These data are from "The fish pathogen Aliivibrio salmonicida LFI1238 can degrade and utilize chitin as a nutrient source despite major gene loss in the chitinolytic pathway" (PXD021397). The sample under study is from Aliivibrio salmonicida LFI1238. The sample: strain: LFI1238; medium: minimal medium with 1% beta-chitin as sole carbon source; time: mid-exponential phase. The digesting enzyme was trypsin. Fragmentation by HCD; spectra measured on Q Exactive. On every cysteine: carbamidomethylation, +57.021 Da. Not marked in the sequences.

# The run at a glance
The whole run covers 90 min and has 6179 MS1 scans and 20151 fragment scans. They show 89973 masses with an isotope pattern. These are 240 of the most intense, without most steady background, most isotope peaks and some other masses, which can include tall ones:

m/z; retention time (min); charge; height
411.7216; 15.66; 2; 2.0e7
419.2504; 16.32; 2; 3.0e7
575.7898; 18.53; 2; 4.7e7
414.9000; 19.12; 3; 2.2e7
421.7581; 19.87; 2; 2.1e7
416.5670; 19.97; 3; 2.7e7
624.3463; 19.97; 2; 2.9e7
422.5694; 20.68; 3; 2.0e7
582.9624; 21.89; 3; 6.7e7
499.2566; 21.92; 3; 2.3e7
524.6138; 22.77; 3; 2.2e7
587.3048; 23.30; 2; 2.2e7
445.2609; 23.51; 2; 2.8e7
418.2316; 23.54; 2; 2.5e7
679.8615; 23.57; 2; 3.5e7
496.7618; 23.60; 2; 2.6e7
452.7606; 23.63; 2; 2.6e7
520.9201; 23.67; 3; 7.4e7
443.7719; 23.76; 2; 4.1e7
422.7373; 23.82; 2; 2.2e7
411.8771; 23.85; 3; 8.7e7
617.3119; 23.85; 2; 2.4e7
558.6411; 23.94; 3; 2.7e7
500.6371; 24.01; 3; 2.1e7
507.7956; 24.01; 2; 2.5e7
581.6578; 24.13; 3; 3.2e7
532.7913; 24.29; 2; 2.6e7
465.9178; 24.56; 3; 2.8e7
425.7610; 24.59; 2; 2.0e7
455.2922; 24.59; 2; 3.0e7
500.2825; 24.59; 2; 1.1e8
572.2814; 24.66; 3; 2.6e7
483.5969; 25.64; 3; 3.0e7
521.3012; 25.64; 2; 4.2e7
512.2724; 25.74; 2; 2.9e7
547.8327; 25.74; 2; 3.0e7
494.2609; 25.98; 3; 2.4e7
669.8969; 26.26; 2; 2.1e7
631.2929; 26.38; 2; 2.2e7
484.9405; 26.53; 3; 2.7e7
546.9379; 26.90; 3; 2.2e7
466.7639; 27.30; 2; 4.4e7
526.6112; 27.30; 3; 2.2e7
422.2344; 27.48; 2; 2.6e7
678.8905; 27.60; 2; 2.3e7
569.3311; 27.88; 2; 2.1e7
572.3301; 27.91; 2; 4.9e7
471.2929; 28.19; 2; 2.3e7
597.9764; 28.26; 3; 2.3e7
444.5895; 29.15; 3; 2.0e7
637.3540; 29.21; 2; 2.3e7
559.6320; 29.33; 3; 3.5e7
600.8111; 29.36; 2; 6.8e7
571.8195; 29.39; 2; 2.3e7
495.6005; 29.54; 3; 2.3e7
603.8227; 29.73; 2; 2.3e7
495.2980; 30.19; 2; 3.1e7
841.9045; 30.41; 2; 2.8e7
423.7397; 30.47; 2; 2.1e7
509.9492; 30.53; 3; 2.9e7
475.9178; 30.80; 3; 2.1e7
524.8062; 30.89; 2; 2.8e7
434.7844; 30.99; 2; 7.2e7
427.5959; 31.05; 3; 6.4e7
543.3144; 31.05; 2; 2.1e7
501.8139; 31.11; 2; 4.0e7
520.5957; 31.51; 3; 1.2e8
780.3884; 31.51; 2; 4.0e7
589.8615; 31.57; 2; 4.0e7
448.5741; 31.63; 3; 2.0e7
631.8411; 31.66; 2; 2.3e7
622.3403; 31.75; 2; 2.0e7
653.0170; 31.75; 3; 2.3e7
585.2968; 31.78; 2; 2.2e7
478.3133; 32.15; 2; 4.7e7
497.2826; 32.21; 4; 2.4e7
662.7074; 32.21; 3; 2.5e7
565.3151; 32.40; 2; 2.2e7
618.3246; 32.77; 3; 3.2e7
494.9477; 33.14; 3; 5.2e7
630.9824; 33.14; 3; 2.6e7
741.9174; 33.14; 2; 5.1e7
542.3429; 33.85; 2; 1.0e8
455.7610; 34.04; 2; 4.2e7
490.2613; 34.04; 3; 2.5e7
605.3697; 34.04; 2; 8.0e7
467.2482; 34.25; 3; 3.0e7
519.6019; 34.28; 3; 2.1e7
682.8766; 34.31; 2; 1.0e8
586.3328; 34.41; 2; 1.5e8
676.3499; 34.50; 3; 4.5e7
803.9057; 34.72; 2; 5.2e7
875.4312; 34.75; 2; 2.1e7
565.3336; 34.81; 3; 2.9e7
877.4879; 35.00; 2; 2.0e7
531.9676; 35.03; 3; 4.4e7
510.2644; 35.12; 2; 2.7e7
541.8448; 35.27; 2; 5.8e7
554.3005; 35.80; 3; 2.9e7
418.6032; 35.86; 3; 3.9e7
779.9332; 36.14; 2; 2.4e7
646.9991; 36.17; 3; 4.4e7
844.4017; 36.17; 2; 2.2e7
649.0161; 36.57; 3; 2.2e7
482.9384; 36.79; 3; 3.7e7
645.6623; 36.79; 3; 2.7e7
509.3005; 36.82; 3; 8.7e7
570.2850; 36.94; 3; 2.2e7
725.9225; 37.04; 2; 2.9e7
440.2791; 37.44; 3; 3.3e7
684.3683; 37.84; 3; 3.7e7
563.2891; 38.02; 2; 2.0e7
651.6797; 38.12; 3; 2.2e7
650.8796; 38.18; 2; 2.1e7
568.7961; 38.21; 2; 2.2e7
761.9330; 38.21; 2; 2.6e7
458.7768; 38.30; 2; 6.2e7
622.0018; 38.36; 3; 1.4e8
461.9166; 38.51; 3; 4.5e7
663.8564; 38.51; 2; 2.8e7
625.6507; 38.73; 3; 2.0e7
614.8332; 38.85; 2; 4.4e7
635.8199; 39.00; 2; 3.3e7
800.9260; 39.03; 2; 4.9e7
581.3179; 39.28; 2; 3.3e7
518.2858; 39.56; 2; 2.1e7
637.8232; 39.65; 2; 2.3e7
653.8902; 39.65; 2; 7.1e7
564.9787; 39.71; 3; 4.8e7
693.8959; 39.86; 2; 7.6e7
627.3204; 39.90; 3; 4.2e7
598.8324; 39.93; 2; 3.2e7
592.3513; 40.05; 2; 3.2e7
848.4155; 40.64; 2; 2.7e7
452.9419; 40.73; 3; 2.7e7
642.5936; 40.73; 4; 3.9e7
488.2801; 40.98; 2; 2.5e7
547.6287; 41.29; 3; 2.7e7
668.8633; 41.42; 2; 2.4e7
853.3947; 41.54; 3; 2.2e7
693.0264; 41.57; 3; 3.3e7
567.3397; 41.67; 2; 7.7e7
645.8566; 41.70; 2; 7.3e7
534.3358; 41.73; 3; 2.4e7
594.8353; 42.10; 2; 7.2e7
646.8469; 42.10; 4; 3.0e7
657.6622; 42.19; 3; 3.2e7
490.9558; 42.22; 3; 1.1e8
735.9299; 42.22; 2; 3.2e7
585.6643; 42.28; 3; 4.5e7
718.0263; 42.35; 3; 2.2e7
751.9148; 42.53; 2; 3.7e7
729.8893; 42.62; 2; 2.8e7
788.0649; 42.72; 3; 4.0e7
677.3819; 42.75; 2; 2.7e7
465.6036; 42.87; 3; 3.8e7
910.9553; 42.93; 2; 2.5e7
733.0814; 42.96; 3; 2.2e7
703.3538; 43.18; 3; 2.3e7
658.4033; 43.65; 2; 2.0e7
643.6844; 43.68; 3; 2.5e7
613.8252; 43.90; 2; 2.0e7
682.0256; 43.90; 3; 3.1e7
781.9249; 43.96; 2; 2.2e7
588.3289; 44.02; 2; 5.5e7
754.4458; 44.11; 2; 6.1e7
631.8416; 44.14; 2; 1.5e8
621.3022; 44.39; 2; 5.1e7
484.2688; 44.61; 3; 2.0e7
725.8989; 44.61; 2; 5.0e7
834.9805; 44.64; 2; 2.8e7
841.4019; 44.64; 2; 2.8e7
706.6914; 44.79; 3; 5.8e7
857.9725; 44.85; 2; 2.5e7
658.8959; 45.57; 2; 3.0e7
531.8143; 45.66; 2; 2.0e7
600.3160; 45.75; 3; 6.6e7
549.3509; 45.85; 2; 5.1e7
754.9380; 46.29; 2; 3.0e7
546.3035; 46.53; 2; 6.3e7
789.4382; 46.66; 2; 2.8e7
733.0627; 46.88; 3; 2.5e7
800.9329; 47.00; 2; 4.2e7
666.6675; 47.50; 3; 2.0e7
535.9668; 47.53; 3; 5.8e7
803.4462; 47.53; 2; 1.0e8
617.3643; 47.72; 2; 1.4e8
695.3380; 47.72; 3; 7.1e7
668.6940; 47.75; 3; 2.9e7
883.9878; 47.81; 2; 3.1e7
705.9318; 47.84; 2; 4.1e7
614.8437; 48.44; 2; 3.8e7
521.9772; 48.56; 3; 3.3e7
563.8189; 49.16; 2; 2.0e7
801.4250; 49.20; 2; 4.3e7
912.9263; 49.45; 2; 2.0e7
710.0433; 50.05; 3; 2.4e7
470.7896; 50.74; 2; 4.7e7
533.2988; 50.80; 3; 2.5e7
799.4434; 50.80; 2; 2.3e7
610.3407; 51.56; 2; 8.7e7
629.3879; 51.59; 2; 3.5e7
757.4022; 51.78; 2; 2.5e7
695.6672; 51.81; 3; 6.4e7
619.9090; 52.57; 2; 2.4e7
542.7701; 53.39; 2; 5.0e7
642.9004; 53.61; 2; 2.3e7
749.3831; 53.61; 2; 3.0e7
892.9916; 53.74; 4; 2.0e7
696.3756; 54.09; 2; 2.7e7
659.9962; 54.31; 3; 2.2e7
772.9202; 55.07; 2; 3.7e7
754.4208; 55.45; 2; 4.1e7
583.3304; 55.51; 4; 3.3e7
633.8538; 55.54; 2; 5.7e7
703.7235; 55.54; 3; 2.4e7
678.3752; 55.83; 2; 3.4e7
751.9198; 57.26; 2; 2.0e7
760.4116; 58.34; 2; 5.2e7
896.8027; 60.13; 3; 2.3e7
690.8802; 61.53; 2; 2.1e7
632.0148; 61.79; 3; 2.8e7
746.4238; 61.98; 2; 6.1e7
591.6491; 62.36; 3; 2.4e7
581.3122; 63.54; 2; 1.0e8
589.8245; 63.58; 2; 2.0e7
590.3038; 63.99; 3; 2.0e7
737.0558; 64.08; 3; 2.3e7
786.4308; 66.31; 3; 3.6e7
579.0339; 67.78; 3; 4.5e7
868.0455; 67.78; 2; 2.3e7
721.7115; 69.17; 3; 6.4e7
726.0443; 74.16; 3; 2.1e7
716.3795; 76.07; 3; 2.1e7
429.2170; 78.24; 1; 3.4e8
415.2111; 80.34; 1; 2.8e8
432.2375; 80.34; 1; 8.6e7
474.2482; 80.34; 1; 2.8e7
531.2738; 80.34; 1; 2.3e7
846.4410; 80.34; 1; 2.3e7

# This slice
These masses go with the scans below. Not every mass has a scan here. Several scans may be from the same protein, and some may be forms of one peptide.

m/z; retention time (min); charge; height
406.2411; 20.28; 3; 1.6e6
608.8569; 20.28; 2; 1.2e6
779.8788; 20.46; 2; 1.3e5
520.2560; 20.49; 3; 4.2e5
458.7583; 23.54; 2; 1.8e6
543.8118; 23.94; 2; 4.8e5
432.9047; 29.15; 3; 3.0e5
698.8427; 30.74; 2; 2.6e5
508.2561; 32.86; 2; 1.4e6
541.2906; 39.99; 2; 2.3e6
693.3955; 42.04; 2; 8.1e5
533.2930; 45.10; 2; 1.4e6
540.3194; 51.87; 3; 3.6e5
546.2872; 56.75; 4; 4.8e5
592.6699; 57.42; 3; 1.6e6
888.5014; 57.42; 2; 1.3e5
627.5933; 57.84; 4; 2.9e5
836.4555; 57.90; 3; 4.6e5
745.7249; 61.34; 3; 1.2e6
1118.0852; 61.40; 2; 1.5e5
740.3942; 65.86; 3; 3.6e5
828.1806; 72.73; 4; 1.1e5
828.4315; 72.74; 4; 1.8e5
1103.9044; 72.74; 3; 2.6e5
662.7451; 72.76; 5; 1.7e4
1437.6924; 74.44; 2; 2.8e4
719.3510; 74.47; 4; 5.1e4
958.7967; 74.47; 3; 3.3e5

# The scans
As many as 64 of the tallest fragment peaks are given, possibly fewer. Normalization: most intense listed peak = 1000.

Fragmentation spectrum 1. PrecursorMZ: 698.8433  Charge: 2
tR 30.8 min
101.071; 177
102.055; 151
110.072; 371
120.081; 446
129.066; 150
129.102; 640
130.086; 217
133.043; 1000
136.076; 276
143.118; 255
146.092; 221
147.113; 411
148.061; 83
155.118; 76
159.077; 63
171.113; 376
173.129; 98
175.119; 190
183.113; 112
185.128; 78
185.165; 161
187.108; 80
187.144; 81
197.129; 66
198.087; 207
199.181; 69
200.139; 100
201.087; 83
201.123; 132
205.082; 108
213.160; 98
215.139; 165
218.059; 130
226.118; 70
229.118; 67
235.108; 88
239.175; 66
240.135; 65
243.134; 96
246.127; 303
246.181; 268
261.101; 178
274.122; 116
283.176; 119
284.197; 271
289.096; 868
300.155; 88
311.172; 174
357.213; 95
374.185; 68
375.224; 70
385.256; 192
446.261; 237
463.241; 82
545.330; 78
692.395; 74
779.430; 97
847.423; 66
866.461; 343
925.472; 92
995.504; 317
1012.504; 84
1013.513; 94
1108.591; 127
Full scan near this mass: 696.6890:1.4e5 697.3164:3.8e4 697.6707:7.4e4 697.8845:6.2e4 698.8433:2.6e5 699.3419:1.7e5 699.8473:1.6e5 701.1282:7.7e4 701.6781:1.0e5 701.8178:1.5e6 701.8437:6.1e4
Matched peaks:
y_1 +K 147.113
y_2 +V 246.181
y_3 +E 375.224
y_4 +A 446.261
y_5 +V 545.330
y_6 +F 692.395
y_7 +S 779.430
y_8 +S 866.461
y_9 +E 995.504
y_10 +L 1108.591
b_2 +AG 129.066
b_3 +C 289.096
y_1-18 129.102
y_1-17 130.086
y_3-18 357.213
a_2 101.071
a_3 261.101
int(VAE) 300.155
immonium E 102.055
immonium F 120.081
immonium C(cam) 133.043
Assignment: AGCLESSFVAEVK, almost certain
Source protein: Ketol-acid reductoisomerase (NADP(+)) (ilvC, B6EP33)

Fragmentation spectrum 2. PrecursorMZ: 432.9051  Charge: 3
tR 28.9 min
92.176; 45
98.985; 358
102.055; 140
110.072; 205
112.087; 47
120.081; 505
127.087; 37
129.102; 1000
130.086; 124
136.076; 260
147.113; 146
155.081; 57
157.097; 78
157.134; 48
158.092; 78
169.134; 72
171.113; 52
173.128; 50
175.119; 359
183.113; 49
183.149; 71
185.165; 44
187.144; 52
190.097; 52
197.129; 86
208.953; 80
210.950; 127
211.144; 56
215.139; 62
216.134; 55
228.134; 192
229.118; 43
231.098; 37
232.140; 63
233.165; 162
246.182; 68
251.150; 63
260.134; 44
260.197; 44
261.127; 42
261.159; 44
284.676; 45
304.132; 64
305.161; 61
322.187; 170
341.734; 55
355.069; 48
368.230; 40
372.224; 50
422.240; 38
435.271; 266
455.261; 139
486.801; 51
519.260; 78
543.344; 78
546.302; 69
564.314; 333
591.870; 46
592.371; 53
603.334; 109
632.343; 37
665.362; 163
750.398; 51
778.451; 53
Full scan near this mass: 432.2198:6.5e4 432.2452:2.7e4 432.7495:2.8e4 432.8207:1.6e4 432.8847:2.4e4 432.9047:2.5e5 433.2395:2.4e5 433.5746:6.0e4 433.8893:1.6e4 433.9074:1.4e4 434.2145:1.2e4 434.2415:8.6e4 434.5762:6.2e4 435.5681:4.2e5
Matched peaks:
y_1 +R 175.119
y_2 +F 322.187
y_3 +L 435.271
y_4 +E 564.314
y_5 +T 665.362
y_6 +L 778.451
b_2 +SK 216.134
b_4 +GV 372.224
b_5 +M[Oxidation] 519.260
b_5^2+ 260.134
b_6 +L 632.343
y_1-17 158.092
y_2-17 305.161
y_4-18 546.302
b_5-64 455.261
int(GVM[Oxidation]) 304.132
immonium E 102.055
immonium R-17 112.087
immonium F 120.081
Assignment: SKGVM[Oxidation]LTELFR, almost certain
Source protein: Transcription termination/antitermination protein NusA (nusA, B6ENE1)

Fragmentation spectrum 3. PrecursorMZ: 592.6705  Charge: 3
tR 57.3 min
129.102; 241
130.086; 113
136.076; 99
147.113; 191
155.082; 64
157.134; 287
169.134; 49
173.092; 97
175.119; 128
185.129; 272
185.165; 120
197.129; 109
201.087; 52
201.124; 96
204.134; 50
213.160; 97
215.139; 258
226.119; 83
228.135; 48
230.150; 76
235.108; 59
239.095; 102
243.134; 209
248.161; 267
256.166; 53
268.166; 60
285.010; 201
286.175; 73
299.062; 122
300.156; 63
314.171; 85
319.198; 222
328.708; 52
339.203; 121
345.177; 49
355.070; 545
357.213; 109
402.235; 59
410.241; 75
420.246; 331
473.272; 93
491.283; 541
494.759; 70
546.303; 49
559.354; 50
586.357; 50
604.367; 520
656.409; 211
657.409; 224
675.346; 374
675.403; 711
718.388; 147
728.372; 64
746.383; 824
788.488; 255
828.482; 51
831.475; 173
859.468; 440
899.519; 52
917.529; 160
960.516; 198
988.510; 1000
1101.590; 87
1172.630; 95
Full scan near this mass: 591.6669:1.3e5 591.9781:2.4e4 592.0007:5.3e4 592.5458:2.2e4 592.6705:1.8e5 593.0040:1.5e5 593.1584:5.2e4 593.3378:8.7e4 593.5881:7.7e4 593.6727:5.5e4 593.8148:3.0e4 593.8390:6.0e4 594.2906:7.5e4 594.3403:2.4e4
Matched peaks:
y_1 +K 147.113
y_2 +T 248.161
y_3 +A 319.198
y_4 +T 420.246
y_5 +A 491.283
y_6 +L 604.367
y_7 +A 675.403
y_8 +I 788.488
y_9 +E 917.529
b_4 546.303
b_5 +E 675.346
b_6 +A 746.383
b_7 +L 859.468
b_8 +E 988.510
b_8^2+ 494.759
b_9 +I 1101.590
b_10 +A 1172.630
y_1-18 129.102
y_1-17 130.086
y_2-18 230.150
y_4-18 402.235
y_5-18 473.272
y_6-18 586.357
y_9-18 899.519
b_6-18 728.372
a_6 718.388
a_7 831.475
a_8 960.516
int(AT-18) 155.082
int(AL-28) 157.134
int(AT) 173.092
int(AL) 185.129
int(EA) 201.087
int(LE-28) 215.139
int(LE) 243.134
int(ALA) 256.166
int(LAT-18) 268.166
int(LAT) 286.175
int(EAL) 314.171
int(ATAT) 345.177
int(ALAT) 357.213
Assignment: ERIFEALEIALATATK, almost certain
Source protein: Transcription termination/antitermination protein NusA (nusA, B6ENE1)

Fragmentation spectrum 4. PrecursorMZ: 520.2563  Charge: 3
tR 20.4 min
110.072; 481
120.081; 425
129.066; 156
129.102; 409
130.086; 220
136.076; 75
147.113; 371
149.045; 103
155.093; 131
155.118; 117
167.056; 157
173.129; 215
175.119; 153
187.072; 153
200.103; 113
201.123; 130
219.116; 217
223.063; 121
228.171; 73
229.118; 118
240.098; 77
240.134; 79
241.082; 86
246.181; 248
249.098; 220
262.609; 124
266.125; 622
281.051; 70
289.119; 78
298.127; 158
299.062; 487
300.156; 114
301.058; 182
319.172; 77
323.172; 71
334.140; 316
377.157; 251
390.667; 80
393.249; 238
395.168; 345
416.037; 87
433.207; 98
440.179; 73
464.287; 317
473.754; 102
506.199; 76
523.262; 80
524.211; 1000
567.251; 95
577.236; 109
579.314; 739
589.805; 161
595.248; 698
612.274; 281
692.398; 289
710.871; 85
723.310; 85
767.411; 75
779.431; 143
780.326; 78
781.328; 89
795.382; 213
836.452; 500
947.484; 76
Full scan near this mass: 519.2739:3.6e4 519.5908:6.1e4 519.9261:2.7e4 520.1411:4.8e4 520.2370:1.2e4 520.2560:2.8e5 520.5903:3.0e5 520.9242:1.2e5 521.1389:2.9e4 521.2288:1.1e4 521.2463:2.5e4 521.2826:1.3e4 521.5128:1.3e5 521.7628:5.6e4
Matched peaks:
y_1 +K 147.113
y_2 +V 246.181
y_3 +F 393.249
y_4 +A 464.287
y_5 +D 579.314
y_6 +I 692.398
y_7 +S 779.431
y_8 +G 836.452
b_2 +HQ 266.125
b_3 +E 395.168
b_4 +E 524.211
b_4^2+ 262.609
b_5 +A 595.248
b_5^2+ 298.127
b_6 +Q 723.310
b_7 +G 780.326
b_7^2+ 390.667
y_1-18 129.102
y_1-17 130.086
y_2-18 228.171
y_9-17 947.484
y_9-18^2+ 473.754
b_2-17 249.098
b_3-18 377.157
b_4-18 506.199
b_5-18 577.236
b_5-18^2+ 289.119
a_5 567.251
int(SI-28) 173.129
int(DA) 187.072
int(AQ) 200.103
int(SI) 201.123
int(ID) 229.118
int(IDA) 300.156
int(DAF) 334.140
int(DAFV) 433.207
immonium H 110.072
immonium F 120.081
Assignment: HQEEAQGSIDAFVK, almost certain
Source protein: Transcription termination/antitermination protein NusA (nusA, B6ENE1)

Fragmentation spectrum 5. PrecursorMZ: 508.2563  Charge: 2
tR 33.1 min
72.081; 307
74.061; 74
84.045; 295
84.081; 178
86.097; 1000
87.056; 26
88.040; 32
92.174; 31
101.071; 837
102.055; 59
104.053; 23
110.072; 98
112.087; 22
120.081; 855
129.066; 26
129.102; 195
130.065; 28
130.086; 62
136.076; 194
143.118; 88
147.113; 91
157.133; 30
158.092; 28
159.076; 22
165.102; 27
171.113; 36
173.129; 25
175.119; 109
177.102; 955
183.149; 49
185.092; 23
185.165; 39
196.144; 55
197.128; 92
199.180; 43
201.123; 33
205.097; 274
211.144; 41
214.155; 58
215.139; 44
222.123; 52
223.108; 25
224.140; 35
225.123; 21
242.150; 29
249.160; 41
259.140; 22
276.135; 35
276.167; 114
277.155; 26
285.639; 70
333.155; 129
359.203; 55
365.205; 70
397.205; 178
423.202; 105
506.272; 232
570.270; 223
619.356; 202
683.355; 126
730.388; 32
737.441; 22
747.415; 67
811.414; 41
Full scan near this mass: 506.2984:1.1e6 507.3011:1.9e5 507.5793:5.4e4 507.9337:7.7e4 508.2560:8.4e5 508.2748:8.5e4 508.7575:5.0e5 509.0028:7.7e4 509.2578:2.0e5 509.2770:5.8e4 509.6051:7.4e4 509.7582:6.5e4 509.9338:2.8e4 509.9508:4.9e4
Matched peaks:
y_1 +R 175.119
y_2 +T 276.167
y_3 +M[Oxidation] 423.202
y_4 +F 570.270
y_4^2+ 285.639
y_5 +L 683.355
y_6 +Q 811.414
b_2 +GF 205.097
b_3 +Q 333.155
y_1-17 158.092
y_2-17 259.140
y_3-64 359.203
y_4-64 506.272
y_5-64 619.356
y_6-64 747.415
y_6-18^2+ 397.205
a_2 177.102
int(QL-28) 214.155
int(QL) 242.150
int(FQ) 276.135
immonium T 74.061
immonium Q-17 84.045
immonium L/I 86.097
immonium Q 101.071
immonium M 104.053
immonium R-17 112.087
immonium F 120.081
Assignment: GFQLFM[Oxidation]TR, almost certain
Source protein: Transcription termination/antitermination protein NusA (nusA, B6ENE1)

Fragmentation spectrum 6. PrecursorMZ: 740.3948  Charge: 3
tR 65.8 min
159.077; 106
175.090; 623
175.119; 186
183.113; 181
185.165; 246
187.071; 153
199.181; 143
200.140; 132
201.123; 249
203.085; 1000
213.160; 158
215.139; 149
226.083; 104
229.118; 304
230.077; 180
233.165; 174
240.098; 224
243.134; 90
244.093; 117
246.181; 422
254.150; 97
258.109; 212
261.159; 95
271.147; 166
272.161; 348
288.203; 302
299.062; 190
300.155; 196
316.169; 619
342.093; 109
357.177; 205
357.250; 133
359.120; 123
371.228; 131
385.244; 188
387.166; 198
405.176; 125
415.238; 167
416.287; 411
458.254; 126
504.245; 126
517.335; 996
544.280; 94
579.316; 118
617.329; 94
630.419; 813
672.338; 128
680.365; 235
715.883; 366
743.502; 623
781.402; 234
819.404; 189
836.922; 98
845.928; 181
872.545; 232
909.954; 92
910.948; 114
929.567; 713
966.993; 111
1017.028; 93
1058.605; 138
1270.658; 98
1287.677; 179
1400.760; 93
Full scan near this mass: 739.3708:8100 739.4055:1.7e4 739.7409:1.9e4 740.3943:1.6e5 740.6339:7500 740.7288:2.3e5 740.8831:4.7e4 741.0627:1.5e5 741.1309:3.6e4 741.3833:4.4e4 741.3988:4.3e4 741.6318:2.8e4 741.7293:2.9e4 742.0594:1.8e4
Matched peaks:
y_2 +VK 246.181
y_4 +GI 416.287
y_5 +T 517.335
y_6 +I 630.419
y_7 +L 743.502
y_8 +E 872.545
y_9 +G 929.567
y_10 +E 1058.605
y_12 +DN 1287.677
y_13 +I 1400.760
b_2 +AM 203.085
b_3 +I 316.169
b_4 +V 415.238
b_5 +E 544.280
b_6 +Q 672.338
b_7 +F 819.404
y_12-17 1270.658
a_2 175.090
int(TG) 159.077
int(IV-28) 185.165
int(EG) 187.071
int(VE-28) 201.123
int(IV) 213.160
int(IT) 215.139
int(NE-18) 226.083
int(VE) 229.118
int(DN) 230.077
int(FI-28) 233.165
int(EQ-18) 240.098
int(EL) 243.134
int(NE) 244.093
int(ITG-18) 254.150
int(EQ) 258.109
int(FI) 261.159
int(ITG) 272.161
int(GEL) 300.155
int(VEQ) 357.177
int(DNE) 359.120
int(TGIV) 371.228
int(LITG) 385.244
int(EQF-18) 387.166
int(EQF) 405.176
int(VEQF) 504.245
Assignment: AMIVEQFIDNEGELITGIVK, almost certain
Source protein: Transcription termination/antitermination protein NusA (nusA, B6ENE1)

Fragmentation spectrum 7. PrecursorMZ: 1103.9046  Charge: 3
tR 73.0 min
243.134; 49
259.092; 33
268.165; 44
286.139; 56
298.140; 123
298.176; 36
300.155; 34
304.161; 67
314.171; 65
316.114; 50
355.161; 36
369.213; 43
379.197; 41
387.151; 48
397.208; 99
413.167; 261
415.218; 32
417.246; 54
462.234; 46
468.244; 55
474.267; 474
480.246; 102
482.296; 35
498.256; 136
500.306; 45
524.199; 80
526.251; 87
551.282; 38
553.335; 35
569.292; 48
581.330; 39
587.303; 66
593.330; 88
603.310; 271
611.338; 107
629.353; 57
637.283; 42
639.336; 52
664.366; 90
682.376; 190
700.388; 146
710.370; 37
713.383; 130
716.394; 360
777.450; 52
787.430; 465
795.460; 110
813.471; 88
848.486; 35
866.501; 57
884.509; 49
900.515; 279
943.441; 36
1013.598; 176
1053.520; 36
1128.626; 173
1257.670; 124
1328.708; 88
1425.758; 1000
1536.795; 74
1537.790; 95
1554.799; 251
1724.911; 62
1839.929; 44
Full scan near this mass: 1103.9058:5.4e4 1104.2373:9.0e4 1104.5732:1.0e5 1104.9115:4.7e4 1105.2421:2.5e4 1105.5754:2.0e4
Matched peaks:
y_2 +ER 304.161
y_3 +L 417.246
y_4 +G 474.267
y_5 +E 603.310
y_6 +L 716.394
y_7 +A 787.430
y_8 +L 900.515
y_9 +L 1013.598
y_10 +D 1128.626
y_11 +E 1257.670
y_12 +A 1328.708
y_13 +P 1425.758
y_13^2+ 713.383
y_14 +E 1554.799
y_16 +GI 1724.911
y_17 +D 1839.929
b_3 +EAL 314.171
b_4 +T 415.218
b_6 +TL 629.353
b_7 +A 700.388
b_8 +L 813.471
b_9 +A 884.509
y_14-18 1536.795
b_4-18 397.208
b_5-18 498.256
b_6-18 611.338
b_7-18 682.376
b_8-18 795.460
b_9-18 866.501
int(IE) 243.134
int(EE) 259.092
int(LDG) 286.139
int(EPA) 298.140
int(GIE) 300.155
int(AED) 316.114
int(QEE) 387.151
int(PAED) 413.167
int(PAEDL) 526.251
int(PAEDLL) 639.336
y_14-18 isotope 1537.790
Assignment: EALTTLALAQEESLDGIEPAEDLLALEGLER, almost certain
Source protein: Transcription termination/antitermination protein NusA (nusA, B6ENE1)

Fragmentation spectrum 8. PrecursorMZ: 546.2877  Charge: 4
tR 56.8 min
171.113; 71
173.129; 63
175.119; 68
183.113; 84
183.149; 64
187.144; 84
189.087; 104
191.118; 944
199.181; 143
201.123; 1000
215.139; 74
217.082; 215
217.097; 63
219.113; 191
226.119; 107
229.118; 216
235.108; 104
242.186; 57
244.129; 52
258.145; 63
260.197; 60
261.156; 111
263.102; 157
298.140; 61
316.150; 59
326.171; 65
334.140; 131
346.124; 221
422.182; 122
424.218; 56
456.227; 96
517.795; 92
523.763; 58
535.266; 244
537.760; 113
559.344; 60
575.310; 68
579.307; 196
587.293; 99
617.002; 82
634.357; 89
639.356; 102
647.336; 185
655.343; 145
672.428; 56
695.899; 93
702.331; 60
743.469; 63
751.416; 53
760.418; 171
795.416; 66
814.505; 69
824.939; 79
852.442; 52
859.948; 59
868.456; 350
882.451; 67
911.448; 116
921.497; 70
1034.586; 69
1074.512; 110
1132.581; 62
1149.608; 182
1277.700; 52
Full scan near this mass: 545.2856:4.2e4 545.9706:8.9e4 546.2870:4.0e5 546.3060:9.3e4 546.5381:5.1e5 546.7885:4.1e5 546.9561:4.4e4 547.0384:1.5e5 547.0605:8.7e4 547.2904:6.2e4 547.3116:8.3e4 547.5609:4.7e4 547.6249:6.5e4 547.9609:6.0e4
Matched peaks:
y_2 +NK 261.156
y_3 +Y 424.218
y_5 +PL 634.357
y_7 +MR 921.497
y_8 +L 1034.586
y_8^2+ 517.795
y_9 +D 1149.608
y_9^2+ 575.310
y_10 +K 1277.700
y_10^2+ 639.356
y_11^2+ +L 695.899
y_12^2+ +E 760.418
y_13^2+ +E 824.939
y_14^2+ +S 868.456
y_14^3+ 579.307
y_15^3+ +L 617.002
y_16^3+ +D 655.343
b_2 +AF 219.113
b_3 +D 334.140
y_2-17 244.129
y_9-17 1132.581
y_12-18^2+ 751.416
y_14-17^2+ 859.948
a_2 191.118
int(LS-28) 173.129
int(LS-18) 183.113
int(SE-28) 189.087
int(LS) 201.123
int(SE) 217.082
int(DL) 229.118
int(FD-28) 235.108
int(LK) 242.186
int(FD) 263.102
int(DLS-18) 298.140
int(DLS) 316.150
int(SEE) 346.124
Assignment: AFDLSEELKDLMRPLYNK, almost certain
Source protein: Ketol-acid reductoisomerase (NADP(+)) (ilvC, B6EP33)

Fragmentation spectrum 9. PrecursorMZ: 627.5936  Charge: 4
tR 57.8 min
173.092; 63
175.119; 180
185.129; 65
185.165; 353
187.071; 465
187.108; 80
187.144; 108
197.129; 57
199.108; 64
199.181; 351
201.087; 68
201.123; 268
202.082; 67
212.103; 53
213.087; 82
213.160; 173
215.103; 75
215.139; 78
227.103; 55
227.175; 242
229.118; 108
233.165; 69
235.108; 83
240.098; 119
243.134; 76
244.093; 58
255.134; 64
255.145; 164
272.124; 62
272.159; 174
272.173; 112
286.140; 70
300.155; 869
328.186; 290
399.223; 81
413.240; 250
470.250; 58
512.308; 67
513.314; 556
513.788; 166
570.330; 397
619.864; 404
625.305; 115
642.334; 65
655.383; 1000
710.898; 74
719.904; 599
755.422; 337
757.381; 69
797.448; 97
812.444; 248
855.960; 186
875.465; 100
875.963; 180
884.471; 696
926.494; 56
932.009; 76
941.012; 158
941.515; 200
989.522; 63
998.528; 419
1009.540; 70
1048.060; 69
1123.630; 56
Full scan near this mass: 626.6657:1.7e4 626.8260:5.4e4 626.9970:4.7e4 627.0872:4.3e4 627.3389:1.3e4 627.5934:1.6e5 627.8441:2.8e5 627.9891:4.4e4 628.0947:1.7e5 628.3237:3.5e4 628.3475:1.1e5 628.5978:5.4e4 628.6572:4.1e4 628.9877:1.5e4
Matched peaks:
y_1 +R 175.119
y_2 +P 272.173
y_4 +QL 513.314
y_6 +ED 757.381
y_8^2+ +LR 513.788
y_9^2+ +I 570.330
y_10^2+ +V 619.864
y_11^2+ +A 655.383
y_12^2+ +E 719.904
y_13^2+ +A 755.422
y_14^2+ +N 812.444
y_15^2+ +S 855.960
y_17^2+ +LG 941.012
y_19^2+ +VD 1048.060
b_2 +DA 187.071
b_3 +I 300.155
b_4 +I 413.240
b_5 +V 512.308
b_9 884.471
y_2-17 255.145
y_8-17 1009.540
y_12-18^2+ 710.898
y_16-18^2+ 875.465
y_16-17^2+ 875.963
a_3 272.159
int(AE-28) 173.092
int(AI) 185.129
int(IV-28) 185.165
int(VD-28) 187.108
int(II-28) 199.181
int(AE) 201.087
int(DL-28) 201.123
int(SN) 202.082
int(IV) 213.160
int(VD) 215.103
int(II) 227.175
int(DL) 229.118
int(DQ) 244.093
int(AEA) 272.124
int(DLG) 286.140
int(IVD) 328.186
y_17^2+ isotope 941.515
Assignment: DAIIVDLGSNAEAVILREDQLPR, almost certain
Source protein: Transcription termination/antitermination protein NusA (nusA, B6ENE1)

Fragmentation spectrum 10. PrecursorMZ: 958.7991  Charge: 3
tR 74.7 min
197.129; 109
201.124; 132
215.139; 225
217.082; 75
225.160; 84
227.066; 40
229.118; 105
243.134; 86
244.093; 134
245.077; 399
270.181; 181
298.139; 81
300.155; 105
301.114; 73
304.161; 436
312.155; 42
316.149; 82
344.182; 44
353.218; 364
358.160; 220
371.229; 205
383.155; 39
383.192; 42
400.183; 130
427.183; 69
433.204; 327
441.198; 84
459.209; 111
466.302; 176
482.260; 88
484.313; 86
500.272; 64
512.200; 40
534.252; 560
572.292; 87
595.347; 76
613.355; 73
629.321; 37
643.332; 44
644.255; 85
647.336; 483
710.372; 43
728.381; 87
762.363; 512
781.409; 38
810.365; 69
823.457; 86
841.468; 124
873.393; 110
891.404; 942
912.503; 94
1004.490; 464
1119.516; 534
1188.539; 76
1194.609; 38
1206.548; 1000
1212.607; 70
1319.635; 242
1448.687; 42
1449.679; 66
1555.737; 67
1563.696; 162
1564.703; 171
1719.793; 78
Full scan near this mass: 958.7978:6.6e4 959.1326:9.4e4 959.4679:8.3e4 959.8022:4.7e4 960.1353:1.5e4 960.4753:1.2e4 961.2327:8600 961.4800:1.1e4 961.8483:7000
Matched peaks:
y_2 +ER 304.161
y_3 +E 433.204
y_4 +T 534.252
y_5 +L 647.336
y_6 +D 762.363
y_7 +E 891.404
y_8 +I 1004.490
y_9 +D 1119.516
y_10 +S 1206.548
y_11 +L 1319.635
y_12 +E 1448.687
y_13 +D 1563.696
y_15 +GV 1719.793
b_3 +GVI 270.181
b_4 +T 371.229
b_5 +L 484.313
b_6 +E 613.355
b_7 +D 728.381
b_8 +L 841.468
b_9 +A 912.503
b_12 +DQG 1212.607
b_15 +VDE 1555.737
y_5-18 629.321
y_7-18 873.393
y_10-18 1188.539
b_4-18 353.218
b_5-18 466.302
b_6-18 595.347
b_7-18 710.372
b_8-18 823.457
b_12-18 1194.609
int(IT-18) 197.129
int(LS) 201.124
int(IT) 215.139
int(ED-28) 217.082
int(ED-18) 227.066
int(DL) 229.118
int(LE) 243.134
int(DQ) 244.093
int(ED) 245.077
int(LSD-18) 298.139
int(DLA) 300.155
int(DQG) 301.114
int(LSD) 316.149
int(TLE) 344.182
int(LED) 358.160
int(DQGV) 400.183
int(TLED) 459.209
y_12 isotope 1449.679
y_13 isotope 1564.703
Assignment: GVITLEDLADQGVDELSDIEDLTEER, almost certain
Source protein: Transcription termination/antitermination protein NusA (nusA, B6ENE1)

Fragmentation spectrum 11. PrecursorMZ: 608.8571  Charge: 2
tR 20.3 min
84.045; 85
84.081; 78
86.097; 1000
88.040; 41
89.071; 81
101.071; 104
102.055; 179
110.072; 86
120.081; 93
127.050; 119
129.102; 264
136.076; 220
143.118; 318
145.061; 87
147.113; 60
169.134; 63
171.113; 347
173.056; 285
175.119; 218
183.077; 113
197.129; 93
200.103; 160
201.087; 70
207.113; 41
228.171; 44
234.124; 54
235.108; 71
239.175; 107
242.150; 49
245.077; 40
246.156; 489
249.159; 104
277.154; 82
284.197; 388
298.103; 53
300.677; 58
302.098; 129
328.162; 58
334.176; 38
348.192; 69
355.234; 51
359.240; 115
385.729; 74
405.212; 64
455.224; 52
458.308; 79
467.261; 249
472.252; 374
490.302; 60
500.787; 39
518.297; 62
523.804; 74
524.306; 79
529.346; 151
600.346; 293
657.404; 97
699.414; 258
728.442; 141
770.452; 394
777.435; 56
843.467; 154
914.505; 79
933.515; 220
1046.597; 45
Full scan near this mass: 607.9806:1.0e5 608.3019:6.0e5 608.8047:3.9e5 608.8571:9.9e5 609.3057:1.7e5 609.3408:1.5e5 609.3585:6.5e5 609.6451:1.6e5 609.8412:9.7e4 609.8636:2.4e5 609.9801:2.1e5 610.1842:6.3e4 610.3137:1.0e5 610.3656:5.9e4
Matched peaks:
y_1 +R 175.119
y_2 +A 246.156
y_4 +PE 472.252
y_5 +K 600.346
y_5^2+ 300.677
y_6 +V 699.414
y_7 +A 770.452
y_7^2+ 385.729
y_8 +Y 933.515
y_8^2+ 467.261
y_9 +L 1046.597
y_9^2+ 523.804
b_2 +GL 171.113
b_3 +L 284.197
b_5 +YA 518.297
y_4-17 455.224
a_2 143.118
a_5 490.302
int(EA-18) 183.077
int(EA) 201.087
int(YA-28) 207.113
int(VK) 228.171
int(YA) 235.108
int(LY-28) 249.159
int(LY) 277.154
int(YAV) 334.176
int(LYA) 348.192
immonium E-18 84.045
immonium K-17 84.081
immonium L/I 86.097
immonium E 102.055
immonium Y 136.076
y_9^2+ isotope 524.306
Assignment: GLLYAVKPEAR, almost certain
Source protein: Transcription termination/antitermination protein NusA (nusA, B6ENE1)
Probably mixed in: GDEADAQAVLAR, 2+, precursor 608.30. Ions: b_2 173.056, b_3 302.098, y_3 359.240, y_4 458.308, y_5 529.346, y_6 657.404, y_7 728.442, y_8 843.467, y_9 914.505

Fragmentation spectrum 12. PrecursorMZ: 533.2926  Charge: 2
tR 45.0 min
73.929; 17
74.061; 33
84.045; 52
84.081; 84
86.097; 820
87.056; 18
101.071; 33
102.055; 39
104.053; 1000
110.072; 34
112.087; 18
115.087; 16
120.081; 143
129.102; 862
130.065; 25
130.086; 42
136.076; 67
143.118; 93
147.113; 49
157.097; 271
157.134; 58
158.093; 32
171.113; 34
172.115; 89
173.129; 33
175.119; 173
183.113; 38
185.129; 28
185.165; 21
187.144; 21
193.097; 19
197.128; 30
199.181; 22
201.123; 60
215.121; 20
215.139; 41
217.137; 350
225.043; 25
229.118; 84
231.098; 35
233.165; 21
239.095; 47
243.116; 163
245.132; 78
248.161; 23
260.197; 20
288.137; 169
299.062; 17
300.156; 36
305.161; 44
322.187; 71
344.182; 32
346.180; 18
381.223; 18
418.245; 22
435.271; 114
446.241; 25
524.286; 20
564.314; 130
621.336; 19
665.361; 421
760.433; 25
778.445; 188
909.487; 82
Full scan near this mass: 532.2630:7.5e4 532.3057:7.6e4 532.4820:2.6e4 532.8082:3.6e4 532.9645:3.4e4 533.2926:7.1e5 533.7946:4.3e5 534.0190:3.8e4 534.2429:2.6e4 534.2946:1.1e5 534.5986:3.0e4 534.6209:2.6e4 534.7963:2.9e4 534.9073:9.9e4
Compared with scan 2, this peptide measures about 231.12 Da lighter. Shared peaks include that scan's y_1, y_2, y_3, y_4, y_5 and y_6. Moved by the same mass: that scan's b_5 to 288.137 (b_3 here).
Matched peaks:
y_1 +R 175.119
y_2 +F 322.187
y_3 +L 435.271
y_4 +E 564.314
y_5 +T 665.361
y_6 +L 778.445
y_7 +M 909.487
b_2 +GV 157.097
b_3 +M 288.137
y_1-17 158.093
y_2-17 305.161
y_3-17 418.245
y_6-18 760.433
y_7-18^2+ 446.241
a_2 129.102
parent-18^2+ 524.286
int(LT-28) 187.144
int(LT-18) 197.128
int(LT) 215.139
int(ML-28) 217.137
int(TE) 231.098
int(ML) 245.132
int(LTE) 344.182
int(MLT) 346.180
immonium T 74.061
immonium E-18 84.045
immonium L/I 86.097
immonium E 102.055
immonium M 104.053
immonium R-17 112.087
immonium F 120.081
Assignment: GVMLTELFR, almost certain
Source protein: Transcription termination/antitermination protein NusA (nusA, B6ENE1)

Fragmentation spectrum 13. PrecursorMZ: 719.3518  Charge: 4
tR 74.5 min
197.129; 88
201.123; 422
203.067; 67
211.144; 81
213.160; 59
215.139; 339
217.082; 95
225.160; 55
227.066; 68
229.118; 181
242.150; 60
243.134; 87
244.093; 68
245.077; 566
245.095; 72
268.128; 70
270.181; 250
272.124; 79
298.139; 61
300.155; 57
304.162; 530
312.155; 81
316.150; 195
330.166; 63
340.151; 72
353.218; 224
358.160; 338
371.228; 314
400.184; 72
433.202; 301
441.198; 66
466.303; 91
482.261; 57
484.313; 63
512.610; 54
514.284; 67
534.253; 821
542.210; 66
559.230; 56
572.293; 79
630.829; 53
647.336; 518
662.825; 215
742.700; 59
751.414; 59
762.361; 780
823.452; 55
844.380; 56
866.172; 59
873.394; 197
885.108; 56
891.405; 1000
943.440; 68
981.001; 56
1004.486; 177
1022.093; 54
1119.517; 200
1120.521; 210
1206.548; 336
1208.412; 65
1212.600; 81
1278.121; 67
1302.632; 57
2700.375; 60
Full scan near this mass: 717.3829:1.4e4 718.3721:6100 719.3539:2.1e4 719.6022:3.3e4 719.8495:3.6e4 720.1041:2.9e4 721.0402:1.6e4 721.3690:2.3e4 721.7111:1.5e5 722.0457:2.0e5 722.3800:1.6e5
Same neutral mass as scan 10, at another charge and at about the same time. Recurring here: that scan's y_3, y_4, y_5, y_6, y_7, y_8, y_9 and y_10.
Matched peaks:
y_2 +ER 304.162
y_3 +E 433.202
y_4 +T 534.253
y_5 +L 647.336
y_6 +D 762.361
y_7 +E 891.405
y_8 +I 1004.486
y_9 +D 1119.517
y_10 +S 1206.548
b_3 +GVI 270.181
b_4 +T 371.228
b_5 +L 484.313
b_12 1212.600
y_7-18 873.394
b_4-18 353.218
b_5-18 466.303
b_8-18 823.452
int(IT-18) 197.129
int(LS) 201.123
int(SD) 203.067
int(VI) 213.160
int(IT) 215.139
int(ED-28) 217.082
int(ED-18) 227.066
int(DL) 229.118
int(LE) 243.134
int(DQ) 244.093
int(ED) 245.077
int(GVD) 272.124
int(LSD-18) 298.139
int(DLA) 300.155
int(ELS-18) 312.155
int(LSD) 316.150
int(ELS) 330.166
int(LED-18) 340.151
int(LED) 358.160
int(DQGV) 400.184
y_9 isotope 1120.521
Assignment: GVITLEDLADQGVDELSDIEDLTEER, almost certain
Source protein: Transcription termination/antitermination protein NusA (nusA, B6ENE1)

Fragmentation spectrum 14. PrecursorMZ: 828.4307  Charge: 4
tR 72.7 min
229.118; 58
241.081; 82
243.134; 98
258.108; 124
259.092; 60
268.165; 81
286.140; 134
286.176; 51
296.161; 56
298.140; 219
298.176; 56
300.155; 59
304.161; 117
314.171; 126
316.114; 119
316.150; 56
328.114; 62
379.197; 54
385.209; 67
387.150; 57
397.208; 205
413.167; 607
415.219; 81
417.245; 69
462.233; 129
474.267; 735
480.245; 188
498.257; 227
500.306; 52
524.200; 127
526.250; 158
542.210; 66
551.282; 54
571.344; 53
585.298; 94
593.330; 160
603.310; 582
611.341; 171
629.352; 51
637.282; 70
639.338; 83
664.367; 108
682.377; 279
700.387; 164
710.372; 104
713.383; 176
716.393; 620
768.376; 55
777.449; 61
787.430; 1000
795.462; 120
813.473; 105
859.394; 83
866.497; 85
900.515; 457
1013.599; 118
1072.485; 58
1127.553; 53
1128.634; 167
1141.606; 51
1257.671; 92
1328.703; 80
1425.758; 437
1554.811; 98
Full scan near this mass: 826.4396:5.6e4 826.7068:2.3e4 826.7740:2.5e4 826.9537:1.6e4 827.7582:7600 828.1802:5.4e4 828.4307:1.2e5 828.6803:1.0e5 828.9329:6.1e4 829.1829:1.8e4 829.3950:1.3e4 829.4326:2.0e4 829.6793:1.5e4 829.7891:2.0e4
Matched peaks:
y_2 +ER 304.161
y_3 +L 417.245
y_4 +G 474.267
y_5 +E 603.310
y_6 +L 716.393
y_7 +A 787.430
y_8 +L 900.515
y_9 +L 1013.599
y_10 +D 1128.634
y_11 +E 1257.671
y_12 +A 1328.703
y_13 +P 1425.758
y_13^2+ 713.383
y_14 +E 1554.811
b_3 +EAL 314.171
b_4 +T 415.219
b_6 +TL 629.352
b_7 +A 700.387
b_8 +L 813.473
b_11 +AQE 1141.606
y_5-18 585.298
y_7-18^2+ 385.209
b_3-18 296.161
b_4-18 397.208
b_5-18 498.257
b_6-18 611.341
b_7-18 682.377
b_8-18 795.462
b_9-18 866.497
a_3 286.176
int(LD) 229.118
int(EE-18) 241.081
int(IE) 243.134
int(QE) 258.108
int(EE) 259.092
int(LDG) 286.140
int(EPA) 298.140
int(GIE) 300.155
int(AED) 316.114
int(SLD) 316.150
int(QEE) 387.150
int(PAED) 413.167
int(PAEDL) 526.250
int(PAEDLL) 639.338
Assignment: EALTTLALAQEESLDGIEPAEDLLALEGLER isolated at M+1, almost certain
Source protein: Transcription termination/antitermination protein NusA (nusA, B6ENE1)

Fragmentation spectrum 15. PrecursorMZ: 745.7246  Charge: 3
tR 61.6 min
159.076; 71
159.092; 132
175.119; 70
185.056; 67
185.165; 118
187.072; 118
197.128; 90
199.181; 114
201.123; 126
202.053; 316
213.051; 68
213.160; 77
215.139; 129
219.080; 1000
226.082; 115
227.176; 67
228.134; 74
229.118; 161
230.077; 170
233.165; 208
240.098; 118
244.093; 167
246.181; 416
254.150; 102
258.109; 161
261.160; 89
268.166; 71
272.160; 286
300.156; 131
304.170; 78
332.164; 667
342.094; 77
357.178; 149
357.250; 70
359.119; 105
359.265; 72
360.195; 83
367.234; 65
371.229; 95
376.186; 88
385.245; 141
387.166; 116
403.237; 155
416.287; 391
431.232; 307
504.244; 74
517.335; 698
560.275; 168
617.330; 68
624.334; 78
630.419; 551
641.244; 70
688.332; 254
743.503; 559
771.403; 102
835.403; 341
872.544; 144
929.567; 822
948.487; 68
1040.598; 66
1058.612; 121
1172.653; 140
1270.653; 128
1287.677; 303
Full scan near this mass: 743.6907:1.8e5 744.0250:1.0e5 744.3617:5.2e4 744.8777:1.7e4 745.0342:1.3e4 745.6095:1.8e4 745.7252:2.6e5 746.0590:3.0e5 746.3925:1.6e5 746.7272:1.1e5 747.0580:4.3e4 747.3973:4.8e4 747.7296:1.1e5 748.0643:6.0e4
Compared with scan 6, this peptide measures about 15.99 Da heavier. The peaks in common include scan 6's y_4, y_5, y_6, y_7, y_8, y_9, y_10 and y_12. Shifted by that mass: scan 6's b_2 to 219.080, b_3 to 332.164, b_4 to 431.232, b_5 to 560.275, b_6 to 688.332.
Matched peaks:
y_2 +VK 246.181
y_3 +I 359.265
y_4 +G 416.287
y_5 +T 517.335
y_6 +I 630.419
y_7 +L 743.503
y_8 +E 872.544
y_9 +G 929.567
y_10 +E 1058.612
y_11 +N 1172.653
y_12 +D 1287.677
b_2 +AM[Oxidation] 219.080
b_3 +I 332.164
b_4 +V 431.232
b_5 +E 560.275
b_6 +Q 688.332
b_7 +F 835.403
b_8 +I 948.487
y_10-18 1040.598
y_12-17 1270.653
b_3-64 268.166
b_4-64 367.234
b_6-64 624.334
b_7-64 771.403
a_3 304.170
a_4 403.237
int(TG) 159.076
int(IV-28) 185.165
int(EG) 187.072
int(IT-18) 197.128
int(LI-28) 199.181
int(VE-28) 201.123
int(IV) 213.160
int(IT) 215.139
int(NE-18) 226.082
int(LI) 227.176
int(VE) 229.118
int(DN) 230.077
int(FI-28) 233.165
int(EQ-18) 240.098
int(NE) 244.093
int(ITG-18) 254.150
int(EQ) 258.109
int(FI) 261.160
int(ITG) 272.160
int(GEL) 300.156
int(VEQ) 357.178
int(DNE) 359.119
int(M[Oxidation]IV) 360.195
int(TGIV) 371.229
int(FID) 376.186
int(LITG) 385.245
int(VEQF) 504.244
Assignment: AM[Oxidation]IVEQFIDNEGELITGIVK, almost certain
Source protein: Transcription termination/antitermination protein NusA (nusA, B6ENE1)

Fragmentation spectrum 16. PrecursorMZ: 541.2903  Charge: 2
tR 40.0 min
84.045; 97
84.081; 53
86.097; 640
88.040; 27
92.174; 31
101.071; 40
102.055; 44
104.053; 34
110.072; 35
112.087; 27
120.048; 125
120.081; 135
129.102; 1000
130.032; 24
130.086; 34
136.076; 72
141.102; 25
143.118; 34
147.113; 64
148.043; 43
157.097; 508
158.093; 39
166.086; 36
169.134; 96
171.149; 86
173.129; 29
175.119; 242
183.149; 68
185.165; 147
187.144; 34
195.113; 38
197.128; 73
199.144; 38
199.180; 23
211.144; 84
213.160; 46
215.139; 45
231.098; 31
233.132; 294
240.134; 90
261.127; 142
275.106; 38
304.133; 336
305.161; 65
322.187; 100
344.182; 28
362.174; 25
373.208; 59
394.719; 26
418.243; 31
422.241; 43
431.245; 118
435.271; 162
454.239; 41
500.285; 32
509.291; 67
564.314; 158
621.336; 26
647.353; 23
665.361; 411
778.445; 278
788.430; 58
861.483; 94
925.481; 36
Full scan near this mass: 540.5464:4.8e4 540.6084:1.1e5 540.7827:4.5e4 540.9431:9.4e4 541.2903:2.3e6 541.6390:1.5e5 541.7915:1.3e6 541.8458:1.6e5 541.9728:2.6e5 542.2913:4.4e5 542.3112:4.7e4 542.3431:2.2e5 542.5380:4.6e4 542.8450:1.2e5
Compared with scan 12, the neutral mass is about 16.00 Da heavier. The peaks in common include that scan's b_2, y_1, y_2, y_3, y_4, y_5 and y_6. Moved by the same mass: scan 12's b_3 to 304.133, y_7 to 925.481.
Matched peaks:
y_1 +R 175.119
y_2 +F 322.187
y_3 +L 435.271
y_4 +E 564.314
y_5 +T 665.361
y_6 +L 778.445
y_7 +M[Oxidation] 925.481
b_2 +GV 157.097
b_3 +M[Oxidation] 304.133
y_1-17 158.093
y_2-17 305.161
y_3-17 418.243
y_5-18 647.353
y_7-64 861.483
y_7-18^2+ 454.239
b_3-64 240.134
a_2 129.102
parent-64^2+ 509.291
int(LT-28) 187.144
int(LT-18) 197.128
int(LT) 215.139
int(TE) 231.098
int(M[Oxidation]L-28) 233.132
int(M[Oxidation]L) 261.127
int(LTE) 344.182
int(M[Oxidation]LT) 362.174
immonium E-18 84.045
immonium L/I 86.097
immonium E 102.055
immonium M 104.053
immonium R-17 112.087
immonium F 120.081
Assignment: GVM[Oxidation]LTELFR, almost certain
Source protein: Transcription termination/antitermination protein NusA (nusA, B6ENE1)

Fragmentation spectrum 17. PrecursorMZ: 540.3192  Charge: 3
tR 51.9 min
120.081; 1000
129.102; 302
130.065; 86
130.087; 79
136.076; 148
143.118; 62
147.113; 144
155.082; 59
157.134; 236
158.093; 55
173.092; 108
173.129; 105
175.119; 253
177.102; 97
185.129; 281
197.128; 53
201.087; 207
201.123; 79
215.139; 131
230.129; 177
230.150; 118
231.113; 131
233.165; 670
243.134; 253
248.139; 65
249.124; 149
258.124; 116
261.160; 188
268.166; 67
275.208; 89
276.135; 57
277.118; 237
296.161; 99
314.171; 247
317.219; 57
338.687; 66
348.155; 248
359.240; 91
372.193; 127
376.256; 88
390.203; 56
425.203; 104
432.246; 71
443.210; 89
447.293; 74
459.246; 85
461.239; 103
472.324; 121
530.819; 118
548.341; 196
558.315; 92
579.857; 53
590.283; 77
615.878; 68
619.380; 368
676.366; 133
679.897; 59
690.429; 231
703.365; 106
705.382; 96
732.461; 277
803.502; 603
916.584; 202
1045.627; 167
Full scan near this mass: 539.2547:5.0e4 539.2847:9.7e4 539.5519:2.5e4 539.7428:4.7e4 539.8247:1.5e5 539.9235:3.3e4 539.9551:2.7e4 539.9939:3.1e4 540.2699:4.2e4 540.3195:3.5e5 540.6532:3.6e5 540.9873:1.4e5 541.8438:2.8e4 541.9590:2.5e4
Matched peaks:
y_1 +K 147.113
y_2 +K 275.208
y_3 +T 376.256
y_4 +A 447.293
y_5 +T 548.341
y_6 +A 619.380
y_7 +L 732.461
y_8 +A 803.502
y_9 +I 916.584
y_10 +E 1045.627
y_11^2+ +L 579.857
y_13^2+ +EA 679.897
b_2 +IF 261.160
b_3 +E 390.203
b_4 +A 461.239
b_6 +LE 703.365
y_1-18 129.102
y_1-17 130.087
b_3-18 372.193
a_2 233.165
int(AT-18) 155.082
int(AL-28) 157.134
int(AT) 173.092
int(AL) 185.129
int(EA) 201.087
int(LE-28) 215.139
int(TK) 230.150
int(LE) 243.134
int(FE-28) 249.124
int(FE) 277.118
int(EAL-18) 296.161
int(EAL) 314.171
int(FEA) 348.155
immonium F 120.081
Assignment: IFEALEIALATATKK, almost certain
Source protein: Transcription termination/antitermination protein NusA (nusA, B6ENE1)

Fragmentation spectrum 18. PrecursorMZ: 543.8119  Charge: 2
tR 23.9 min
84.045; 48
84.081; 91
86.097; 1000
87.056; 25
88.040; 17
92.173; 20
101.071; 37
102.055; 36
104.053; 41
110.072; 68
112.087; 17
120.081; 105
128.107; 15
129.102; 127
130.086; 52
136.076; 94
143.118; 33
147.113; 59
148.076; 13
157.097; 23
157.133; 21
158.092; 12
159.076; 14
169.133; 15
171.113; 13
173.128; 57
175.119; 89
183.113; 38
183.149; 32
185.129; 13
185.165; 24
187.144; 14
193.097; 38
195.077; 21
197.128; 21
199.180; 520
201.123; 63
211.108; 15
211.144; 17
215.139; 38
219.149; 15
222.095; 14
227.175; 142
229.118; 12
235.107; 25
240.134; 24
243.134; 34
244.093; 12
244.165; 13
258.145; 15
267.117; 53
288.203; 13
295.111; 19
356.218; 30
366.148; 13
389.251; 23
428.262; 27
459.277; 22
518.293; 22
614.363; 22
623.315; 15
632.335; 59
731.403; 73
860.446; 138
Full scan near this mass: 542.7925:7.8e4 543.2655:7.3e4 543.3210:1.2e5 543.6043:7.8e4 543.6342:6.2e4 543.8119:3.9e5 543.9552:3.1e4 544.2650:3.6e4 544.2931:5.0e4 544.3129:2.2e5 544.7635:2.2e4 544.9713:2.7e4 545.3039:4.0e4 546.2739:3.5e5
Matched peaks:
y_1 +R 175.119
y_2 +I 288.203
y_3 +T 389.251
y_4 +E 518.293
y_5 +N 632.335
y_6 +V 731.403
y_7 +E 860.446
b_2 +LI 227.175
b_3 +E 356.218
y_1-17 158.092
a_2 199.180
int(TI-28) 187.144
int(TI-18) 197.128
int(EV-28) 201.123
int(EV-18) 211.108
int(TI) 215.139
int(EV) 229.118
int(IE) 243.134
int(NE) 244.093
immonium E-18 84.045
immonium L/I 86.097
immonium N 87.056
immonium E 102.055
immonium R-17 112.087
Assignment: LIEVNETIR, almost certain
Source protein: Ketol-acid reductoisomerase (NADP(+)) (ilvC, B6EP33)

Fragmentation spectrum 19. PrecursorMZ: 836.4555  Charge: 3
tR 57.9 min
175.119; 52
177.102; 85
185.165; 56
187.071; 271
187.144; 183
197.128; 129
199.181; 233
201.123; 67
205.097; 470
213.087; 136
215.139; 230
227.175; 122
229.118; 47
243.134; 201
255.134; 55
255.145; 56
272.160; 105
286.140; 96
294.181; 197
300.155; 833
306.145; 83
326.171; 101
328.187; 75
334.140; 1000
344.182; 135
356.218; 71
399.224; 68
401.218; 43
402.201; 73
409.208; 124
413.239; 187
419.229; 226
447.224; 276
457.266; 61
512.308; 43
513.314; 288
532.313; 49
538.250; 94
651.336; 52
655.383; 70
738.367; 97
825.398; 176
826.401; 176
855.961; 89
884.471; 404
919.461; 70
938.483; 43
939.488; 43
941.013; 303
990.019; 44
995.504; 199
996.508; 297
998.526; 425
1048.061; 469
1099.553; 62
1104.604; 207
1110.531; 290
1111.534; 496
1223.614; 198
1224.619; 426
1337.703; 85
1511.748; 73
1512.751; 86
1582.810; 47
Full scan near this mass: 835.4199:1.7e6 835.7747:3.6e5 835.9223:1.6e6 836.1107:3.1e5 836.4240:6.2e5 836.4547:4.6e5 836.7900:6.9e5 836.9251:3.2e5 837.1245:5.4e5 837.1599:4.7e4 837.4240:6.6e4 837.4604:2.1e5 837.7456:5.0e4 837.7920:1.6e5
Same neutral mass as scan 9, in a different charge state and at about the same time. Recurring here: scan 9's b_5, b_9, y_1, y_4, y_11^2+, y_15^2+, y_17^2+ and y_19^2+.
Matched peaks:
y_1 +R 175.119
y_4 +QLP 513.314
y_11^2+ 655.383
y_15^2+ 855.961
y_17^2+ +LG 941.013
y_19^2+ +VD 1048.061
y_20^2+ +I 1104.604
b_2 +DA 187.071
b_3 +I 300.155
b_4 +I 413.239
b_5 +V 512.308
b_9 884.471
y_2-17 255.145
y_18-17^2+ 990.019
a_3 272.160
int(DLG) 286.140
int(IVD) 328.187
Assignment: DAIIVDLGSNAEAVILREDQLPR, highly likely
Source protein: Transcription termination/antitermination protein NusA (nusA, B6ENE1)
Probably mixed in: TIEILVPDLPESVADATVATWHK, 3+, precursor 835.78. Ions: b_2 215.139, b_3 344.182, b_4 457.266, y_10 1099.553, y_14 1511.748

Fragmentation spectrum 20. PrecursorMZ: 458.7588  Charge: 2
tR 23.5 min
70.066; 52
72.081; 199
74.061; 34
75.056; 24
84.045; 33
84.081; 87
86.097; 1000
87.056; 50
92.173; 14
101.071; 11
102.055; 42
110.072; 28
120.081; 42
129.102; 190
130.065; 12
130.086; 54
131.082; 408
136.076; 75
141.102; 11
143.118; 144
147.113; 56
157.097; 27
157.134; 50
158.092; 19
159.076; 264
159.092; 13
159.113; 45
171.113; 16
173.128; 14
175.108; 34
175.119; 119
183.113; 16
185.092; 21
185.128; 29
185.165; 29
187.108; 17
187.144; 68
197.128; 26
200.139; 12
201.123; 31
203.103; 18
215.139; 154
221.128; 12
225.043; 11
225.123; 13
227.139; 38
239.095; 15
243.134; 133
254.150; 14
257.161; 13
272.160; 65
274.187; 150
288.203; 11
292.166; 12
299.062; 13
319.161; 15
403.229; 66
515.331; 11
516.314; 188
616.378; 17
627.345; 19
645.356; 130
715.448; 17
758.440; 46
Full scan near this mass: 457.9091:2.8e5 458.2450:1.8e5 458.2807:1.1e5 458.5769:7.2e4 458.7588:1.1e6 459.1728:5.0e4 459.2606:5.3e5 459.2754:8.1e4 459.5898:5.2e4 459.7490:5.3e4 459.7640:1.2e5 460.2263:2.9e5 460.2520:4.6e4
Matched peaks:
y_1 +R 175.119
y_2 +V 274.187
y_3 +E 403.229
y_4 +I 516.314
y_5 +E 645.356
y_6 +L 758.440
b_2 +SA 159.076
b_3 +L 272.160
y_1-17 158.092
y_2-17 257.161
y_5-18 627.345
b_3-18 254.150
a_2 131.082
int(AL-28) 157.134
int(AL) 185.128
int(LE-28) 215.139
int(LE-18) 225.123
int(LE) 243.134
immonium V 72.081
immonium E-18 84.045
immonium L/I 86.097
immonium E 102.055
Assignment: SALEIEVR, almost certain
Source protein: Transcription termination/antitermination protein NusA (nusA, B6ENE1)

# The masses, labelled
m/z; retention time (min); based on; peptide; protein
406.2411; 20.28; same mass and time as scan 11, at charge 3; GLLYAVKPEAR; nusA
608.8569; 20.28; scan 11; GLLYAVKPEAR; nusA
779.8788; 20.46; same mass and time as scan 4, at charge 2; HQEEAQGSIDAFVK; nusA
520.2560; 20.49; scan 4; HQEEAQGSIDAFVK; nusA
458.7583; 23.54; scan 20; SALEIEVR; nusA
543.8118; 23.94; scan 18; LIEVNETIR; ilvC
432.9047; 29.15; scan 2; SKGVM[Oxidation]LTELFR; nusA
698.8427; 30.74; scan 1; AGCLESSFVAEVK; ilvC
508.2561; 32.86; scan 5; GFQLFM[Oxidation]TR; nusA
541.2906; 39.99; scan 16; GVM[Oxidation]LTELFR; nusA
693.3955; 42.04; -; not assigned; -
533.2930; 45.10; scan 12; GVMLTELFR; nusA
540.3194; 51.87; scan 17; IFEALEIALATATKK; nusA
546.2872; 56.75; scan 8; AFDLSEELKDLMRPLYNK; ilvC
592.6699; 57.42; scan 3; ERIFEALEIALATATK; nusA
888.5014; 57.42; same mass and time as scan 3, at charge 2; ERIFEALEIALATATK; nusA
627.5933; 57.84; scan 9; DAIIVDLGSNAEAVILREDQLPR; nusA
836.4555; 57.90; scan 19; DAIIVDLGSNAEAVILREDQLPR; nusA
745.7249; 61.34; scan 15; AM[Oxidation]IVEQFIDNEGELITGIVK; nusA
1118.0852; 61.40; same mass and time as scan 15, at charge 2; AM[Oxidation]IVEQFIDNEGELITGIVK; nusA
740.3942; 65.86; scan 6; AMIVEQFIDNEGELITGIVK; nusA
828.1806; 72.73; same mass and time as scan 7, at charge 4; EALTTLALAQEESLDGIEPAEDLLALEGLER; nusA
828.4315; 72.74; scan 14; EALTTLALAQEESLDGIEPAEDLLALEGLER isolated at M+1; nusA
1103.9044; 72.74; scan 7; EALTTLALAQEESLDGIEPAEDLLALEGLER; nusA
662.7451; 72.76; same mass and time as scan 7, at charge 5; EALTTLALAQEESLDGIEPAEDLLALEGLER; nusA
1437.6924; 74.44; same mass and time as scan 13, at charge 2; GVITLEDLADQGVDELSDIEDLTEER; nusA
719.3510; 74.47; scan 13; GVITLEDLADQGVDELSDIEDLTEER; nusA
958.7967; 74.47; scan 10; GVITLEDLADQGVDELSDIEDLTEER; nusA

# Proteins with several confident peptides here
- Scans 1, 8 and 18: 3 peptides of Ketol-acid reductoisomerase (NADP(+)) (ilvC, B6EP33). These scans cover residues 203-215, 285-302 and 461-469 of its 494 residues.
- Scans 2, 3, 4, 5, 6, 7, 9, 10, 11, 12, 13, 14, 15, 16, 17, 19 and 20: 12 peptides of Transcription termination/antitermination protein NusA (nusA, B6ENE1). These scans cover residues 21-37, 39-46, 124-143, 148-170, 181-210, 348-361, 412-442 and 452-477 of its 495 residues.